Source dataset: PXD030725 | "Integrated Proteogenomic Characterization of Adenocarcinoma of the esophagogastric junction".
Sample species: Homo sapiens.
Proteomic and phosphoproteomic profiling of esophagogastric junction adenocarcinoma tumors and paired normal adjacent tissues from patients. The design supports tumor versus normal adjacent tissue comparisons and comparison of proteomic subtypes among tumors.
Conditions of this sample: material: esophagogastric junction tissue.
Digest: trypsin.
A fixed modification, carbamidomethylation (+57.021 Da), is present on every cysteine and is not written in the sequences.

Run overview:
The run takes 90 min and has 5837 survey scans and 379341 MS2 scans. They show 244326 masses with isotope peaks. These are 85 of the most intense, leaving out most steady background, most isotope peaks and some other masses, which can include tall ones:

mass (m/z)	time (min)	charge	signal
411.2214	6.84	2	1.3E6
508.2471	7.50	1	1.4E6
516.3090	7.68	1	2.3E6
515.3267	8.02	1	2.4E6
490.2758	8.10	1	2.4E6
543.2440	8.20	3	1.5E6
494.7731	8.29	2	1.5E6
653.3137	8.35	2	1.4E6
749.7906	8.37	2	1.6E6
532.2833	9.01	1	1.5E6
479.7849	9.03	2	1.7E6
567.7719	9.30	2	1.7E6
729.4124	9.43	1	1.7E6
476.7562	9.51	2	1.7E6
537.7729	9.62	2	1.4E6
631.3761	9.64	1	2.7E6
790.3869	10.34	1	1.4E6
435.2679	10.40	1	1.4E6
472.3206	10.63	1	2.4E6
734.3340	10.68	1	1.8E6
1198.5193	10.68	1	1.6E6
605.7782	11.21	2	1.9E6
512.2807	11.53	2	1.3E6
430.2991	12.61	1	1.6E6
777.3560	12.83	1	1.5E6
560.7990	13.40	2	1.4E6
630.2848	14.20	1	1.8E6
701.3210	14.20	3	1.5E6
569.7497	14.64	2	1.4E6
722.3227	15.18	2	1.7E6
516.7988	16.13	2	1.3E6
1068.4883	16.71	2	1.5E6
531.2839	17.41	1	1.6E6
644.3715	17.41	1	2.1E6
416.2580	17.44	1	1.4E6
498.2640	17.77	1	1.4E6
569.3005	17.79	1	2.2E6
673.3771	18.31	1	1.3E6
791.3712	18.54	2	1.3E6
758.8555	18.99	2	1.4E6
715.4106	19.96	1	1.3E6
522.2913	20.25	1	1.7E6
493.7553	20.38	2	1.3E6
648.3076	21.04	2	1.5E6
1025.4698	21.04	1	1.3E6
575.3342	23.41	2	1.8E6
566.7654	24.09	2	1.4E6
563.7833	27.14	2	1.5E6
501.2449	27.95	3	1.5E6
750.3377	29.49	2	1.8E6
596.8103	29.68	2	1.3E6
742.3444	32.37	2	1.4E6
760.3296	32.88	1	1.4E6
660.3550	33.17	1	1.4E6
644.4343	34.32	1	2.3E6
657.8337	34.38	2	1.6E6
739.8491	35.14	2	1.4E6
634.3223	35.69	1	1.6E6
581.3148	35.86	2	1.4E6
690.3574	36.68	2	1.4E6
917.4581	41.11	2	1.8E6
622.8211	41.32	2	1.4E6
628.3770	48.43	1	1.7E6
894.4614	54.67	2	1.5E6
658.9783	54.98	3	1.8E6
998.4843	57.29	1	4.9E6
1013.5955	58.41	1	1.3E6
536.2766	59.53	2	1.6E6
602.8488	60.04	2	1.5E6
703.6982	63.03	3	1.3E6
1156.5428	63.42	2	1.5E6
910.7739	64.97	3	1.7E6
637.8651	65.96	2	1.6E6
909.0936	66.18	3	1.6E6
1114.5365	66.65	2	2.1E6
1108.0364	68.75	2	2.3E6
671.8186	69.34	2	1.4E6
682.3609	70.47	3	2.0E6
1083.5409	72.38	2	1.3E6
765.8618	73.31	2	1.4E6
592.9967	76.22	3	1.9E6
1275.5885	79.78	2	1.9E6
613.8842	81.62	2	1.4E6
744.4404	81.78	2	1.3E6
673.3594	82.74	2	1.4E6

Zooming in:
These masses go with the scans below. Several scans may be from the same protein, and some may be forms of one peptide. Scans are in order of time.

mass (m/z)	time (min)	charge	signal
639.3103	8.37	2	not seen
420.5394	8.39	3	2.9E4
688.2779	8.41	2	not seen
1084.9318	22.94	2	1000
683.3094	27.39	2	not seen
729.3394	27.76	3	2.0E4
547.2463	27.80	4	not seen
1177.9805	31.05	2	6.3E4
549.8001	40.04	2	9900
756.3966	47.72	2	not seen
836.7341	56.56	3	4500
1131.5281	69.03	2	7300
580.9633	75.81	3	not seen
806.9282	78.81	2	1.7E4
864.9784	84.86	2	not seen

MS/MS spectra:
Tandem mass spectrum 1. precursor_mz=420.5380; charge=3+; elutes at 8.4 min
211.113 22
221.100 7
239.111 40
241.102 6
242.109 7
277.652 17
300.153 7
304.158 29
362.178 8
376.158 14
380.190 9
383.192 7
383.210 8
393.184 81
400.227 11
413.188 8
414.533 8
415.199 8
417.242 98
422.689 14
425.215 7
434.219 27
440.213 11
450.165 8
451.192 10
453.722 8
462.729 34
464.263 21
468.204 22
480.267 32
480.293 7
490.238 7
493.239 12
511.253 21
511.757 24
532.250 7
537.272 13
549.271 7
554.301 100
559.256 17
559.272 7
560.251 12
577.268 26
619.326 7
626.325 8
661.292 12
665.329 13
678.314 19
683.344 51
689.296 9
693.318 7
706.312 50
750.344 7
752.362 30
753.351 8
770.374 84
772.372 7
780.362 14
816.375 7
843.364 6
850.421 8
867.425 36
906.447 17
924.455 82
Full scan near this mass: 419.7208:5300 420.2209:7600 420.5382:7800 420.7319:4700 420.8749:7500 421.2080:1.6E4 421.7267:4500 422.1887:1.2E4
Putative peptide: not identified

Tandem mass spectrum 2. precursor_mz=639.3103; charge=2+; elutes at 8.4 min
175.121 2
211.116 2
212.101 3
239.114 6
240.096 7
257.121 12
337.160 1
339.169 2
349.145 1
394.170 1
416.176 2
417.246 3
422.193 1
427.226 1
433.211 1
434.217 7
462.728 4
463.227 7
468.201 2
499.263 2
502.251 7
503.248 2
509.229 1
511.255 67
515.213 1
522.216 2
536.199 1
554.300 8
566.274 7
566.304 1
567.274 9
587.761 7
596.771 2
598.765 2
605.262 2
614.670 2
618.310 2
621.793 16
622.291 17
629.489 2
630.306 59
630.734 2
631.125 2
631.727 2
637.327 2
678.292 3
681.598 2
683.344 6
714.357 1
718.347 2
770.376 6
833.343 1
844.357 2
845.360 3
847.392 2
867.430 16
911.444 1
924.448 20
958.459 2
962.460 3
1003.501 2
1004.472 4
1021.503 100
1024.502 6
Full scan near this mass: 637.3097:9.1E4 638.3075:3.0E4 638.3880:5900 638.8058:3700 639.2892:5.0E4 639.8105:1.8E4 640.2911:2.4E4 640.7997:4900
Putative peptide: QQPGPSEHIER
Probability correct: 99%
Lower-ranked matches: nothing close
Protein: Vasodilator-stimulated phosphoprotein (VASP, P50552)
Fragment matches:
y(9)	1021.503
y(9) 2+	511.255
parent-H2O 2+	630.306
y(8)	924.448
y(7)	867.430
b(2)	257.121
y(4)	554.300
y(7) 2+	434.217
b(2)-NH3	240.096
y(9)-H2O 2+	502.251
y(10)-H2O 2+	566.274
y(6)	770.376
b(2)-H2O	239.114
y(5)	683.344
y(9)-NH3	1004.472
y(8) 2+	462.728
y(3)	417.246
int PGPSEH	605.262
b(8)-NH3	844.357
y(1)	175.121
y(9)-H2O	1003.501
b(4)-NH3	394.170
b(8)-H2O 2+	422.193

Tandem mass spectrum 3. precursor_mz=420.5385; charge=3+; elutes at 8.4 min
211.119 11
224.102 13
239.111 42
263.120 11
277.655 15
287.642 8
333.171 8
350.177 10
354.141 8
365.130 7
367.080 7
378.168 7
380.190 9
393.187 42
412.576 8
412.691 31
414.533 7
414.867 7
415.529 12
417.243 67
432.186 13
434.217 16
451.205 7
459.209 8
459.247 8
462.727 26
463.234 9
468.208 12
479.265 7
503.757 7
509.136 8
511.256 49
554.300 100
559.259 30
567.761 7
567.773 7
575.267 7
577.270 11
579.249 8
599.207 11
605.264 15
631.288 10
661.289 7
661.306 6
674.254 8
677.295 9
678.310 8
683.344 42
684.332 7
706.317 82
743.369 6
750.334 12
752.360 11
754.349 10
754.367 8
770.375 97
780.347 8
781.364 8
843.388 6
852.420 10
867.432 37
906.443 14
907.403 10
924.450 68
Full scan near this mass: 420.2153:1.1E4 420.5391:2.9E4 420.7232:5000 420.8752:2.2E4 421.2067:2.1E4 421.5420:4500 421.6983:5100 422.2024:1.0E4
Putative peptide: unknown

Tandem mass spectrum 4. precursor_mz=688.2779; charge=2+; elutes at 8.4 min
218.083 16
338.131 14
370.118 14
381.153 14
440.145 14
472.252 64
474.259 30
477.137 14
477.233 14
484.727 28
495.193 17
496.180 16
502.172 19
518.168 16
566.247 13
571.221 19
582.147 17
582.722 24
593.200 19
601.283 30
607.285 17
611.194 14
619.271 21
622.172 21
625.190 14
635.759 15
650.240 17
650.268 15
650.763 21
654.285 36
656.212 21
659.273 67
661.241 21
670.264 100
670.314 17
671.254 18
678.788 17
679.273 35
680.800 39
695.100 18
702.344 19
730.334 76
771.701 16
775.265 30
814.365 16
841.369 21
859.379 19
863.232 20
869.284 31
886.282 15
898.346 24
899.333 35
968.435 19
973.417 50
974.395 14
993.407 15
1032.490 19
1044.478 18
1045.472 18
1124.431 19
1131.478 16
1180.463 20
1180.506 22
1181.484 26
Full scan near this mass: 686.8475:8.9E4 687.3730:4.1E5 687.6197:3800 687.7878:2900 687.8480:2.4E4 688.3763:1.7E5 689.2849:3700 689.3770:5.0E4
Putative peptide: DESAN[Deamidated]QEEPEAR
Probability correct: 55%
Lower-ranked matches: DESANQ[Deamidated]EEPEAR 40%
The doubt is over which residue is modified.
Protein: Vasodilator-stimulated phosphoprotein (VASP, P50552)
Fragment matches for the leading candidate:
y(6)	730.334
y(4)	472.252
y(8)	973.417
parent-H2O 2+	679.273
y(5)	601.283
b(7)	775.265
y(7)-NH3	841.369
int N[Deamidated]QEE	502.172
y(9) isotope	1045.472
y(9)	1044.478
b(5)	518.168
y(10)	1131.478
y(10) 2+	566.247

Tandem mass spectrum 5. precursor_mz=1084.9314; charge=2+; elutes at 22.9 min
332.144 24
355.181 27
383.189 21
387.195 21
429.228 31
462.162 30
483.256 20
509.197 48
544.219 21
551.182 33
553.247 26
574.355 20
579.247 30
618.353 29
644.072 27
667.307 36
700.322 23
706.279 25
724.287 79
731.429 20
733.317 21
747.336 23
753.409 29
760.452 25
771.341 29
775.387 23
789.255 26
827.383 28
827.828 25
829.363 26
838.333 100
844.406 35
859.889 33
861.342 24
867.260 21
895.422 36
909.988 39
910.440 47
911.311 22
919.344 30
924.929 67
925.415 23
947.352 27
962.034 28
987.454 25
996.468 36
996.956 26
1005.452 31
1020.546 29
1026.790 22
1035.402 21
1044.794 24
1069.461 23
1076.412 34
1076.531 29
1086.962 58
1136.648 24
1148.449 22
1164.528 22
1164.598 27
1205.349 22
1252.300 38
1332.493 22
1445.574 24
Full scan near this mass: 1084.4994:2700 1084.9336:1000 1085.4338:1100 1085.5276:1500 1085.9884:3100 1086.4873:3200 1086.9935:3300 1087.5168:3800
Putative peptide: no reliable match

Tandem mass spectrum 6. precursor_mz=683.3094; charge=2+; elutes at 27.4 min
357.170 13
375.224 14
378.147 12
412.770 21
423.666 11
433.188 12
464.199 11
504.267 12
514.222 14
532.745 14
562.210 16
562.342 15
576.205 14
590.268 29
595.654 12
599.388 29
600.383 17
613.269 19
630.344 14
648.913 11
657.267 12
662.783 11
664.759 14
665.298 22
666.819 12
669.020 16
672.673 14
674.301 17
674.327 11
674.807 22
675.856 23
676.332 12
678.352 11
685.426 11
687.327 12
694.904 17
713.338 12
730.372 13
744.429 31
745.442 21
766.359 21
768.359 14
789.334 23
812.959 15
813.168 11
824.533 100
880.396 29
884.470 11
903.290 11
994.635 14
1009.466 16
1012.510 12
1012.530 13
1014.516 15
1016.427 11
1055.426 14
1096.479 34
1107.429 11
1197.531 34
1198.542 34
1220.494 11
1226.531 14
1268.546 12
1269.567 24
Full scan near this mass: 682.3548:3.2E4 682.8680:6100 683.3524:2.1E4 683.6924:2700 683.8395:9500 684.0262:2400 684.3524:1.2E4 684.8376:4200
Putative peptide: PATSENFDEDLK
Probability correct: 99%
Lower-ranked matches: nothing close
Protein: Transmembrane protein 87B (TMEM87B, Q96K49)
Fragment matches:
y(10) isotope	1198.542
y(10)	1197.531
y(9)	1096.479
y(7)	880.396
y(10)-H2O 2+	590.268
parent-NH3 2+	674.807
y(6)	766.359
parent-H2O 2+	674.301
y(8)	1009.466
y(3)	375.224
b(4)	357.170
y(11)	1268.546
y(4)	504.267

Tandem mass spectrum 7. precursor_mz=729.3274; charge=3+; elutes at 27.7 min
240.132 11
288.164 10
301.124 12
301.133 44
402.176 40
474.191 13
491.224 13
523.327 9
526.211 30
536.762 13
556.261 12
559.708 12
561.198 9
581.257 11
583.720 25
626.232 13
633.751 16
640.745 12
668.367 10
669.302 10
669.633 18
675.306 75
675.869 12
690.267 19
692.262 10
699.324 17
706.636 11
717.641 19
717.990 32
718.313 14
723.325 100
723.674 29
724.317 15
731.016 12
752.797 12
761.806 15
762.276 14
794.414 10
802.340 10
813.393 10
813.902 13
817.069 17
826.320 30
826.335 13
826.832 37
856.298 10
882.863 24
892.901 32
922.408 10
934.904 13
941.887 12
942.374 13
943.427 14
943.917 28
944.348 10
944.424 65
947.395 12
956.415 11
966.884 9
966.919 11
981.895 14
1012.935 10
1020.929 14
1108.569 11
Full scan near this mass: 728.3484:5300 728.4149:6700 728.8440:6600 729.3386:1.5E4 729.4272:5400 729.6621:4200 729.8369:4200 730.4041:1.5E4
Putative peptide: YHTCHNEHSNLEELFQK
Probability correct: 99%
Lower-ranked matches: nothing close
Protein: Transmembrane protein 87B (TMEM87B, Q96K49)
Fragment matches:
parent-H2O 3+	723.325
b(2)	301.133
b(3)	402.176
y(14) 2+	892.901
b(9) 2+	583.720
b(14) 2+	882.863
b(12) 2+	761.806
y(15) 2+	943.427
b(13) 2+	826.335
y(15)-NH3 2+	934.904
b(10) 2+	640.745
b(15)-H2O 2+	947.395
b(12)-H2O 2+	752.797
b(15) 2+	956.415

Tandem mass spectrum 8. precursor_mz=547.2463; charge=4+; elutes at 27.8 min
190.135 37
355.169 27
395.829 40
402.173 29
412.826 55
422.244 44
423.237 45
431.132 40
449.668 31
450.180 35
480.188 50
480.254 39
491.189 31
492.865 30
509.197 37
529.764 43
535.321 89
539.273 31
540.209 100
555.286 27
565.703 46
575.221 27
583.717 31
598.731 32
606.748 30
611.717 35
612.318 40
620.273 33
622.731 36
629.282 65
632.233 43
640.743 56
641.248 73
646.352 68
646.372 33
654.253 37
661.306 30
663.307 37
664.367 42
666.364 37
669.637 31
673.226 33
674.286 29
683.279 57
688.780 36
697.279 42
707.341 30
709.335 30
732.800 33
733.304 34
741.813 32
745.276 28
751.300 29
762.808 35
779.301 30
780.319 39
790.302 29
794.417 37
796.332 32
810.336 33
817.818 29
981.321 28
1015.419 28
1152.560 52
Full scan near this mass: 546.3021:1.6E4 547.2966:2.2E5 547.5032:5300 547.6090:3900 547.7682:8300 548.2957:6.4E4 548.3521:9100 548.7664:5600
The same neutral mass as scan 7, in a different charge state and at about the same time. Recurring here: that scan's b(3), b(9) 2+ and b(10) 2+.
Putative peptide: YHTCHNEHSNLEELFQK
Probability correct: 99%
Lower-ranked matches: nothing close
Protein: Transmembrane protein 87B (TMEM87B, Q96K49)
Fragment matches:
b(8) 2+	540.209
y(4)	535.321
b(10) 2+ isotope	641.248
y(5)-H2O	646.352
y(15) 3+	629.282
b(10) 2+	640.743
y(3)	422.244
b(10)-NH3 2+	632.233
y(5)	664.367
b(11) 2+	697.279
b(11)-NH3 2+	688.780
b(9) 2+	583.717
b(3)	402.173
b(13)-NH3 2+	817.818
b(9)-NH3 2+	575.221

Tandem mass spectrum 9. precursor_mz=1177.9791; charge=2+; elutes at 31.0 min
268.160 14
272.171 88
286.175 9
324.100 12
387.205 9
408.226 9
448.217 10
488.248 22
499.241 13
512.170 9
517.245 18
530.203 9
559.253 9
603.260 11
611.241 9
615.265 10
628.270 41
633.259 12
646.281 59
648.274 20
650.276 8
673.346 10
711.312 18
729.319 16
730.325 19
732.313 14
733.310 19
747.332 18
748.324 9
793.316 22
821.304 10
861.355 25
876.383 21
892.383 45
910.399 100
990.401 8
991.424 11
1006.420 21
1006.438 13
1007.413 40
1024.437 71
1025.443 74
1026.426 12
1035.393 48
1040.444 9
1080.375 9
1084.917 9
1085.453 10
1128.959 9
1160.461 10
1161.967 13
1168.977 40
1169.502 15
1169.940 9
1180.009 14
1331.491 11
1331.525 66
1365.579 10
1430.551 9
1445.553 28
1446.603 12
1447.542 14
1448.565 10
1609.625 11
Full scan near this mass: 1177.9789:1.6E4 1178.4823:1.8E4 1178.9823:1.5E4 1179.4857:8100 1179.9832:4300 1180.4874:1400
Putative peptide: VSVCAETYNPDEEEEDTDPR
Probability correct: 99%
Lower-ranked matches: nothing close
Protein: cAMP-dependent protein kinase type II-alpha regulatory subunit (PRKAR2A, P13861)
Fragment matches:
b(8)	910.399
y(2)	272.171
b(9) isotope	1025.443
b(9)	1024.437
y(11)	1331.525
b(6)	646.281
y(17) 2+	1035.393
b(8)-H2O	892.383
b(6)-H2O	628.270
b(9)-NH3	1007.413
parent-H2O 2+	1168.977
y(12)	1445.553
y(7)	861.355
y(4)	488.248
b(5)	517.245
b(7)	747.332
b(7)-H2O	729.319
y(6)	732.313
b(9)-H2O	1006.438
b(5)-H2O	499.241
b(12)	1365.579
b(3)	286.175
y(18) 2+	1084.917
y(3)	387.205
y(8)	990.401

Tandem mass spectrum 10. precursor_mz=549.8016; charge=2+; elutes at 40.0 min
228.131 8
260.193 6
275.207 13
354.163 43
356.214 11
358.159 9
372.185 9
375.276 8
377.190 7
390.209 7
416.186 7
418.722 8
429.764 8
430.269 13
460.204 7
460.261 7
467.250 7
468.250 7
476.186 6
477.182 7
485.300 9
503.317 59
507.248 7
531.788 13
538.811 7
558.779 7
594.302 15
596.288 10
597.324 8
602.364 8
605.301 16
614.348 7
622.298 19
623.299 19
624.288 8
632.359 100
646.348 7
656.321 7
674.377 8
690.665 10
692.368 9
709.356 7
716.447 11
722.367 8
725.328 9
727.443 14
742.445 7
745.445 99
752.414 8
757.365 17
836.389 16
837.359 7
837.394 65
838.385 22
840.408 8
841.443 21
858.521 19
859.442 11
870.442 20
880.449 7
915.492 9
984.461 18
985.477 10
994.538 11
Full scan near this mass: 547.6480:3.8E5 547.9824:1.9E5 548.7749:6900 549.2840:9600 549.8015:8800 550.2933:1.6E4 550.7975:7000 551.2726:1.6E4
Putative peptide: [Gln->pyro-Glu]-QELLEEVKK
Probability correct: 99%
Lower-ranked matches: nothing close
Protein: Vasodilator-stimulated phosphoprotein (VASP, P50552)
Fragment matches:
y(5)	632.359
y(6)	745.445
y(4)	503.317
b(3)	354.163
y(7)	858.521
y(6)-H2O	727.443
y(2)	275.207
int ELL	356.214
b(5)	596.288
y(4)-H2O	485.300
int EEV	358.159
b(6)	725.328
y(7) 2+	429.764
y(5)-H2O	614.348
b(4)	467.250

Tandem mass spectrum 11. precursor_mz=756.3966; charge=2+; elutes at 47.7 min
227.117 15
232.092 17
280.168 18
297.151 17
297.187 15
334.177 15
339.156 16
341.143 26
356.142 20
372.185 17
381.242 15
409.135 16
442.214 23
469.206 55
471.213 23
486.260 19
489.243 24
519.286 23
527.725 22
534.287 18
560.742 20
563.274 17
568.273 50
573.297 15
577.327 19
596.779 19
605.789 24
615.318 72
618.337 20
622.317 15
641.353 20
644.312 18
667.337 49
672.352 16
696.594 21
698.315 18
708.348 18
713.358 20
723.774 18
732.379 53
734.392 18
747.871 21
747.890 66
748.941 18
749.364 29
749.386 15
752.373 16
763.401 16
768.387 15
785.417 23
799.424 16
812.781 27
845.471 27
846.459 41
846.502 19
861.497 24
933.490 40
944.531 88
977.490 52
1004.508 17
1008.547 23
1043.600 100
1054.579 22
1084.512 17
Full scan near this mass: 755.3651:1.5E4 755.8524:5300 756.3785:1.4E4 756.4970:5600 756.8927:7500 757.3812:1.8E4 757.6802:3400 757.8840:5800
Putative peptide: PDQQVVINCAIVR
Probability correct: 99%
Lower-ranked matches: nothing close
Protein: Vasodilator-stimulated phosphoprotein (VASP, P50552)
Fragment matches:
y(9)	1043.600
y(8)	944.531
parent-NH3 2+	747.890
b(4)	469.206
y(6)	732.379
b(5)	568.273
b(6)	667.337
y(7)	845.471
b(3)	341.143
y(5)	618.337
b(7)-NH3	763.401

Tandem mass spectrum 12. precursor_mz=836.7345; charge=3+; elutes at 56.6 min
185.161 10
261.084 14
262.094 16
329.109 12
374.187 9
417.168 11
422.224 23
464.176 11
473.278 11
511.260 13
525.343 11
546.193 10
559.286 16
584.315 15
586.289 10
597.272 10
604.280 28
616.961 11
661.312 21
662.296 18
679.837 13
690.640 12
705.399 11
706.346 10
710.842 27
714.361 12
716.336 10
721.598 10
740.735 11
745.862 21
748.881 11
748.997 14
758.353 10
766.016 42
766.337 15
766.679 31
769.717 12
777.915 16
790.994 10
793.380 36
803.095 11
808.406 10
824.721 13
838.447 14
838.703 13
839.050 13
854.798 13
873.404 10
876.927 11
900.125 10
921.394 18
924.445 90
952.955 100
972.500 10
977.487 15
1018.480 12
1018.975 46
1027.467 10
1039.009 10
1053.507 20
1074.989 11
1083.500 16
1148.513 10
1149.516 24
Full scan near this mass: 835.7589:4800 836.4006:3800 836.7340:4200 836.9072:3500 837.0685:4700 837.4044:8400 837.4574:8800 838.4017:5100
Putative peptide: VLMEMGPPYAGQQELASFHSTSK
Probability correct: 90%
Lower-ranked matches: nothing close
Protein: Alanine aminotransferase 1 (GPT, P24298)
Fragment matches:
y(18) 2+	952.955
y(17) 2+	924.445
y(21) 3+	766.016
y(7)	793.380
b(5)	604.280
y(4)	422.224
y(14) 2+	745.862
y(5)	559.286
y(9)	977.487
b(9)	1018.480
b(7)	758.353
a(2)	185.161
y(21) 2+	1148.513
y(6)	706.346

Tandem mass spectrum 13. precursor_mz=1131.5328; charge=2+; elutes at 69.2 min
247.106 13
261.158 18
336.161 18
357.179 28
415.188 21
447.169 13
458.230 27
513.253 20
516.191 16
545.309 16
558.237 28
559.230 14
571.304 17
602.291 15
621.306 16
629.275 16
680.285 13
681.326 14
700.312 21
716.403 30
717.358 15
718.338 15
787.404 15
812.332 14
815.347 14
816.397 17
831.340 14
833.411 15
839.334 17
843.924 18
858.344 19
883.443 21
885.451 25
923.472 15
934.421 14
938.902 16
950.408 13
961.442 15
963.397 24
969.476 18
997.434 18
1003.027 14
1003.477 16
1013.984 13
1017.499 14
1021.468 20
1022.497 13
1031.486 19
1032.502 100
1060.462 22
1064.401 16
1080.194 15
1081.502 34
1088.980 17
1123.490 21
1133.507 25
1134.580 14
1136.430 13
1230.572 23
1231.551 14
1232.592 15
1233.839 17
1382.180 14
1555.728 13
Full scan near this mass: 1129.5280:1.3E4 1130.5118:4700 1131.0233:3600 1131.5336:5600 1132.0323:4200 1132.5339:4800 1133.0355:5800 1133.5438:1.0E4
Putative peptide: LTEQVFNEAPGISCNPVQGAM
Probability correct: 70%
Lower-ranked matches: nothing close
Protein: Alanine aminotransferase 1 (GPT, P24298), if the peptide is right
Fragment matches:
b(9)	1032.502
y(11)	1133.507
y(9)	963.397
y(12)	1230.572
b(5)	571.304
y(6)	602.291

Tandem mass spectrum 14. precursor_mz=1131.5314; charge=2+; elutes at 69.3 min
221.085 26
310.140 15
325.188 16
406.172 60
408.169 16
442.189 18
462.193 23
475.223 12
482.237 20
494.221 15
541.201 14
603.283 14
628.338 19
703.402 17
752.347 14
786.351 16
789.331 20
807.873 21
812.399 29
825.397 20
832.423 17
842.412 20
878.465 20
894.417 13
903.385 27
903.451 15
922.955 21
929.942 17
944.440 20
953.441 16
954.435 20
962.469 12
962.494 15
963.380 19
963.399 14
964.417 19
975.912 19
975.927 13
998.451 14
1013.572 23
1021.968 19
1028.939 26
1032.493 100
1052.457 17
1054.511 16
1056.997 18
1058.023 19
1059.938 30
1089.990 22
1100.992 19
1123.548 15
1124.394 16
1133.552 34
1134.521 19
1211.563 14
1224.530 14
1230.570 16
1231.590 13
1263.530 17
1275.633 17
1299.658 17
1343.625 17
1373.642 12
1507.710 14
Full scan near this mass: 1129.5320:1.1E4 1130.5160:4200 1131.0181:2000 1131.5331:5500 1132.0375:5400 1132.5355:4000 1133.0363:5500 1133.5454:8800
Putative peptide: LTEQVFNEAPGISCNPVQGAM
Probability correct: 55%
Lower-ranked matches: nothing close
Protein: Alanine aminotransferase 1 (GPT, P24298), if the peptide is right
Fragment matches:
b(9)	1032.493
y(4)	406.172
b(8)-NH3	944.440
b(12)	1299.658
b(7)	832.423
y(12)	1230.570
y(9)	963.399

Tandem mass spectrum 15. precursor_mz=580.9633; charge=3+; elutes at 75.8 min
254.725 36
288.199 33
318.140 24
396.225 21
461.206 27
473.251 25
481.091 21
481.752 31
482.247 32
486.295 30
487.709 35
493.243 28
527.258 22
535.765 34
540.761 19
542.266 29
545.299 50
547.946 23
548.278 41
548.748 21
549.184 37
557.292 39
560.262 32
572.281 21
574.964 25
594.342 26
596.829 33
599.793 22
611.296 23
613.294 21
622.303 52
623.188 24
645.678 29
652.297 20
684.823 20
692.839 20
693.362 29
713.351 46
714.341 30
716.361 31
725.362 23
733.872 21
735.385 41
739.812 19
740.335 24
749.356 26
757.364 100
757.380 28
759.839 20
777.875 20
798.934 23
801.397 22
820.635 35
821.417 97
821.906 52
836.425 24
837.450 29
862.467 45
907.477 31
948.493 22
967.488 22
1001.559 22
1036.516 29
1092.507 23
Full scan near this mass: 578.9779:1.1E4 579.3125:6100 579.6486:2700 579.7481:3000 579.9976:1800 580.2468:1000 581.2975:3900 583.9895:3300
Putative peptide: VKEEIIEAFVQELR with a calcium ion in place of two protons (+37.947 Da); the site is not settled
Probability correct: 90%
Lower-ranked matches: nothing close
Protein: Vasodilator-stimulated phosphoprotein (VASP, P50552)
Fragment matches:
y(12) 2+	757.364
y(13) 2+	821.417
y(4)	545.299
y(7)	862.467
y(2)	288.199
parent-H2O 3+	574.964
y(6) 2+	396.225
y(11) 2+	692.839

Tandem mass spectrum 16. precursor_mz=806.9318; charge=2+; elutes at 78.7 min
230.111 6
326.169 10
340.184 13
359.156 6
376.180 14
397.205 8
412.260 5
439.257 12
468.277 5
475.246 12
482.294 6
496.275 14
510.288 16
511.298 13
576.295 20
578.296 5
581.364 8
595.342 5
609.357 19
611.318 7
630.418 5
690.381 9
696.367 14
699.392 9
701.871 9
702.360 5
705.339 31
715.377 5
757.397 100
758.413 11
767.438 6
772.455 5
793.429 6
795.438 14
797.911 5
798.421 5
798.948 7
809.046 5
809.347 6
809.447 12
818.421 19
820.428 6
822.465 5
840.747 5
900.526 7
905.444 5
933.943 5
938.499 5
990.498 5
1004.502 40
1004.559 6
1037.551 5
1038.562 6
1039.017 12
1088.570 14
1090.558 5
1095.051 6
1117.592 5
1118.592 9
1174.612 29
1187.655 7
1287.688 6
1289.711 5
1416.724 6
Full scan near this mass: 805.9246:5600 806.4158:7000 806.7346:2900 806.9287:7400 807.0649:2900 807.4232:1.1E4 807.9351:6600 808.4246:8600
Putative peptide: VPELGLWLETVNDK
Probability correct: 99%
Lower-ranked matches: nothing close
Protein: Transmembrane protein 87B (TMEM87B, Q96K49)
Fragment matches:
y(13) 2+	757.397
y(8)	1004.502
y(6)	705.339
y(10)	1174.612
y(5)	576.295
y(7)	818.421
b(6)	609.357
int PELGL	510.288
int PELGLW	696.367
y(3)	376.180
b(7)	795.438
b(5)	496.275
int PEL	340.184
b(4)	439.257
y(4)	475.246
b(3)	326.169
a(6)	581.364
int PELG	397.205
a(7)	767.438
y(3)-NH3	359.156
b(9) isotope	1038.562
y(11)	1287.688
y(12)	1416.724
a(5)	468.277
parent-NH3 2+	798.421
b(9)	1037.551
y(9)	1117.592
parent-H2O 2+	797.911

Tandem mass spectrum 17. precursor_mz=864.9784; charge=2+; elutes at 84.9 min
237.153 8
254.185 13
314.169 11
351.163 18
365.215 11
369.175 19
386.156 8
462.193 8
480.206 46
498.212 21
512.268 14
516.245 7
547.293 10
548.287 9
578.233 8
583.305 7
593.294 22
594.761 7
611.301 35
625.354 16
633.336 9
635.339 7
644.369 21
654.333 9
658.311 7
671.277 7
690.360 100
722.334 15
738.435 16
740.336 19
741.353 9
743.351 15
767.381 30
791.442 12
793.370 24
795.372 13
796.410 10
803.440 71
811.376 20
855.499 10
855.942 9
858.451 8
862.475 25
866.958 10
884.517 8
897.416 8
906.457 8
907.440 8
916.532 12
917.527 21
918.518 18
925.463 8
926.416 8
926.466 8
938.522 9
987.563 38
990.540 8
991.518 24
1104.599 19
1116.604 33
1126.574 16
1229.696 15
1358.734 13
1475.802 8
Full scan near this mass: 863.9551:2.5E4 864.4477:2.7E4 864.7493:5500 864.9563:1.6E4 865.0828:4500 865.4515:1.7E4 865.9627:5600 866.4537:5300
Putative peptide: [Delta:H(2)C(2)]-VKEEIIEAFVQELR
Probability correct: 75%
Lower-ranked matches: nothing close
Protein: Vasodilator-stimulated phosphoprotein (VASP, P50552), if the peptide is right
Fragment matches:
y(7)	862.475
y(8)	991.518
y(5)	644.369
y(9)	1104.599
b(5)	625.354
b(6)	738.435
b(4)	512.268
b(2)	254.185
y(6)	791.442
b(3)-H2O	365.215
b(8)	938.522

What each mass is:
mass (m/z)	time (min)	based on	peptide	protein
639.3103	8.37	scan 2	QQPGPSEHIER	VASP
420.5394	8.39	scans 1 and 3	unlabelled	-
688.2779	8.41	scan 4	DESAN[Deamidated]QEEPEAR (site uncertain)	VASP
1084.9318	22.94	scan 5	unlabelled	-
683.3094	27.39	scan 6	PATSENFDEDLK	TMEM87B
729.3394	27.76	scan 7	YHTCHNEHSNLEELFQK	TMEM87B
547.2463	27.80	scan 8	YHTCHNEHSNLEELFQK	TMEM87B
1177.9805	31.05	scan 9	VSVCAETYNPDEEEEDTDPR	PRKAR2A
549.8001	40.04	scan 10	[Gln->pyro-Glu]-QELLEEVKK	VASP
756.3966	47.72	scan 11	PDQQVVINCAIVR	VASP
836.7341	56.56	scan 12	VLMEMGPPYAGQQELASFHSTSK	GPT
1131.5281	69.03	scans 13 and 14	LTEQVFNEAPGISCNPVQGAM (uncertain)	GPT, if the peptide is right
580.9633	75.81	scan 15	VKEEIIEAFVQELR + a calcium ion in place of two protons (+37.947 Da) (site open)	VASP
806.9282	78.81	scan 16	VPELGLWLETVNDK	TMEM87B
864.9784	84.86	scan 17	[Delta:H(2)C(2)]-VKEEIIEAFVQELR (uncertain)	VASP, if the peptide is right

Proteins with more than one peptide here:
- Scans 2, 4, 10, 11 and 15: 5 peptides of Vasodilator-stimulated phosphoprotein (VASP, P50552). These scans cover residues 56-68, 144-154, 287-298, 349-357 and 362-375 of its 380 residues. Scan 17 may belong here too.
- Scans 6, 7, 8 and 16: 3 peptides of Transmembrane protein 87B (TMEM87B, Q96K49). These scans cover residues 43-56, 95-111 and 502-513 of its 555 residues.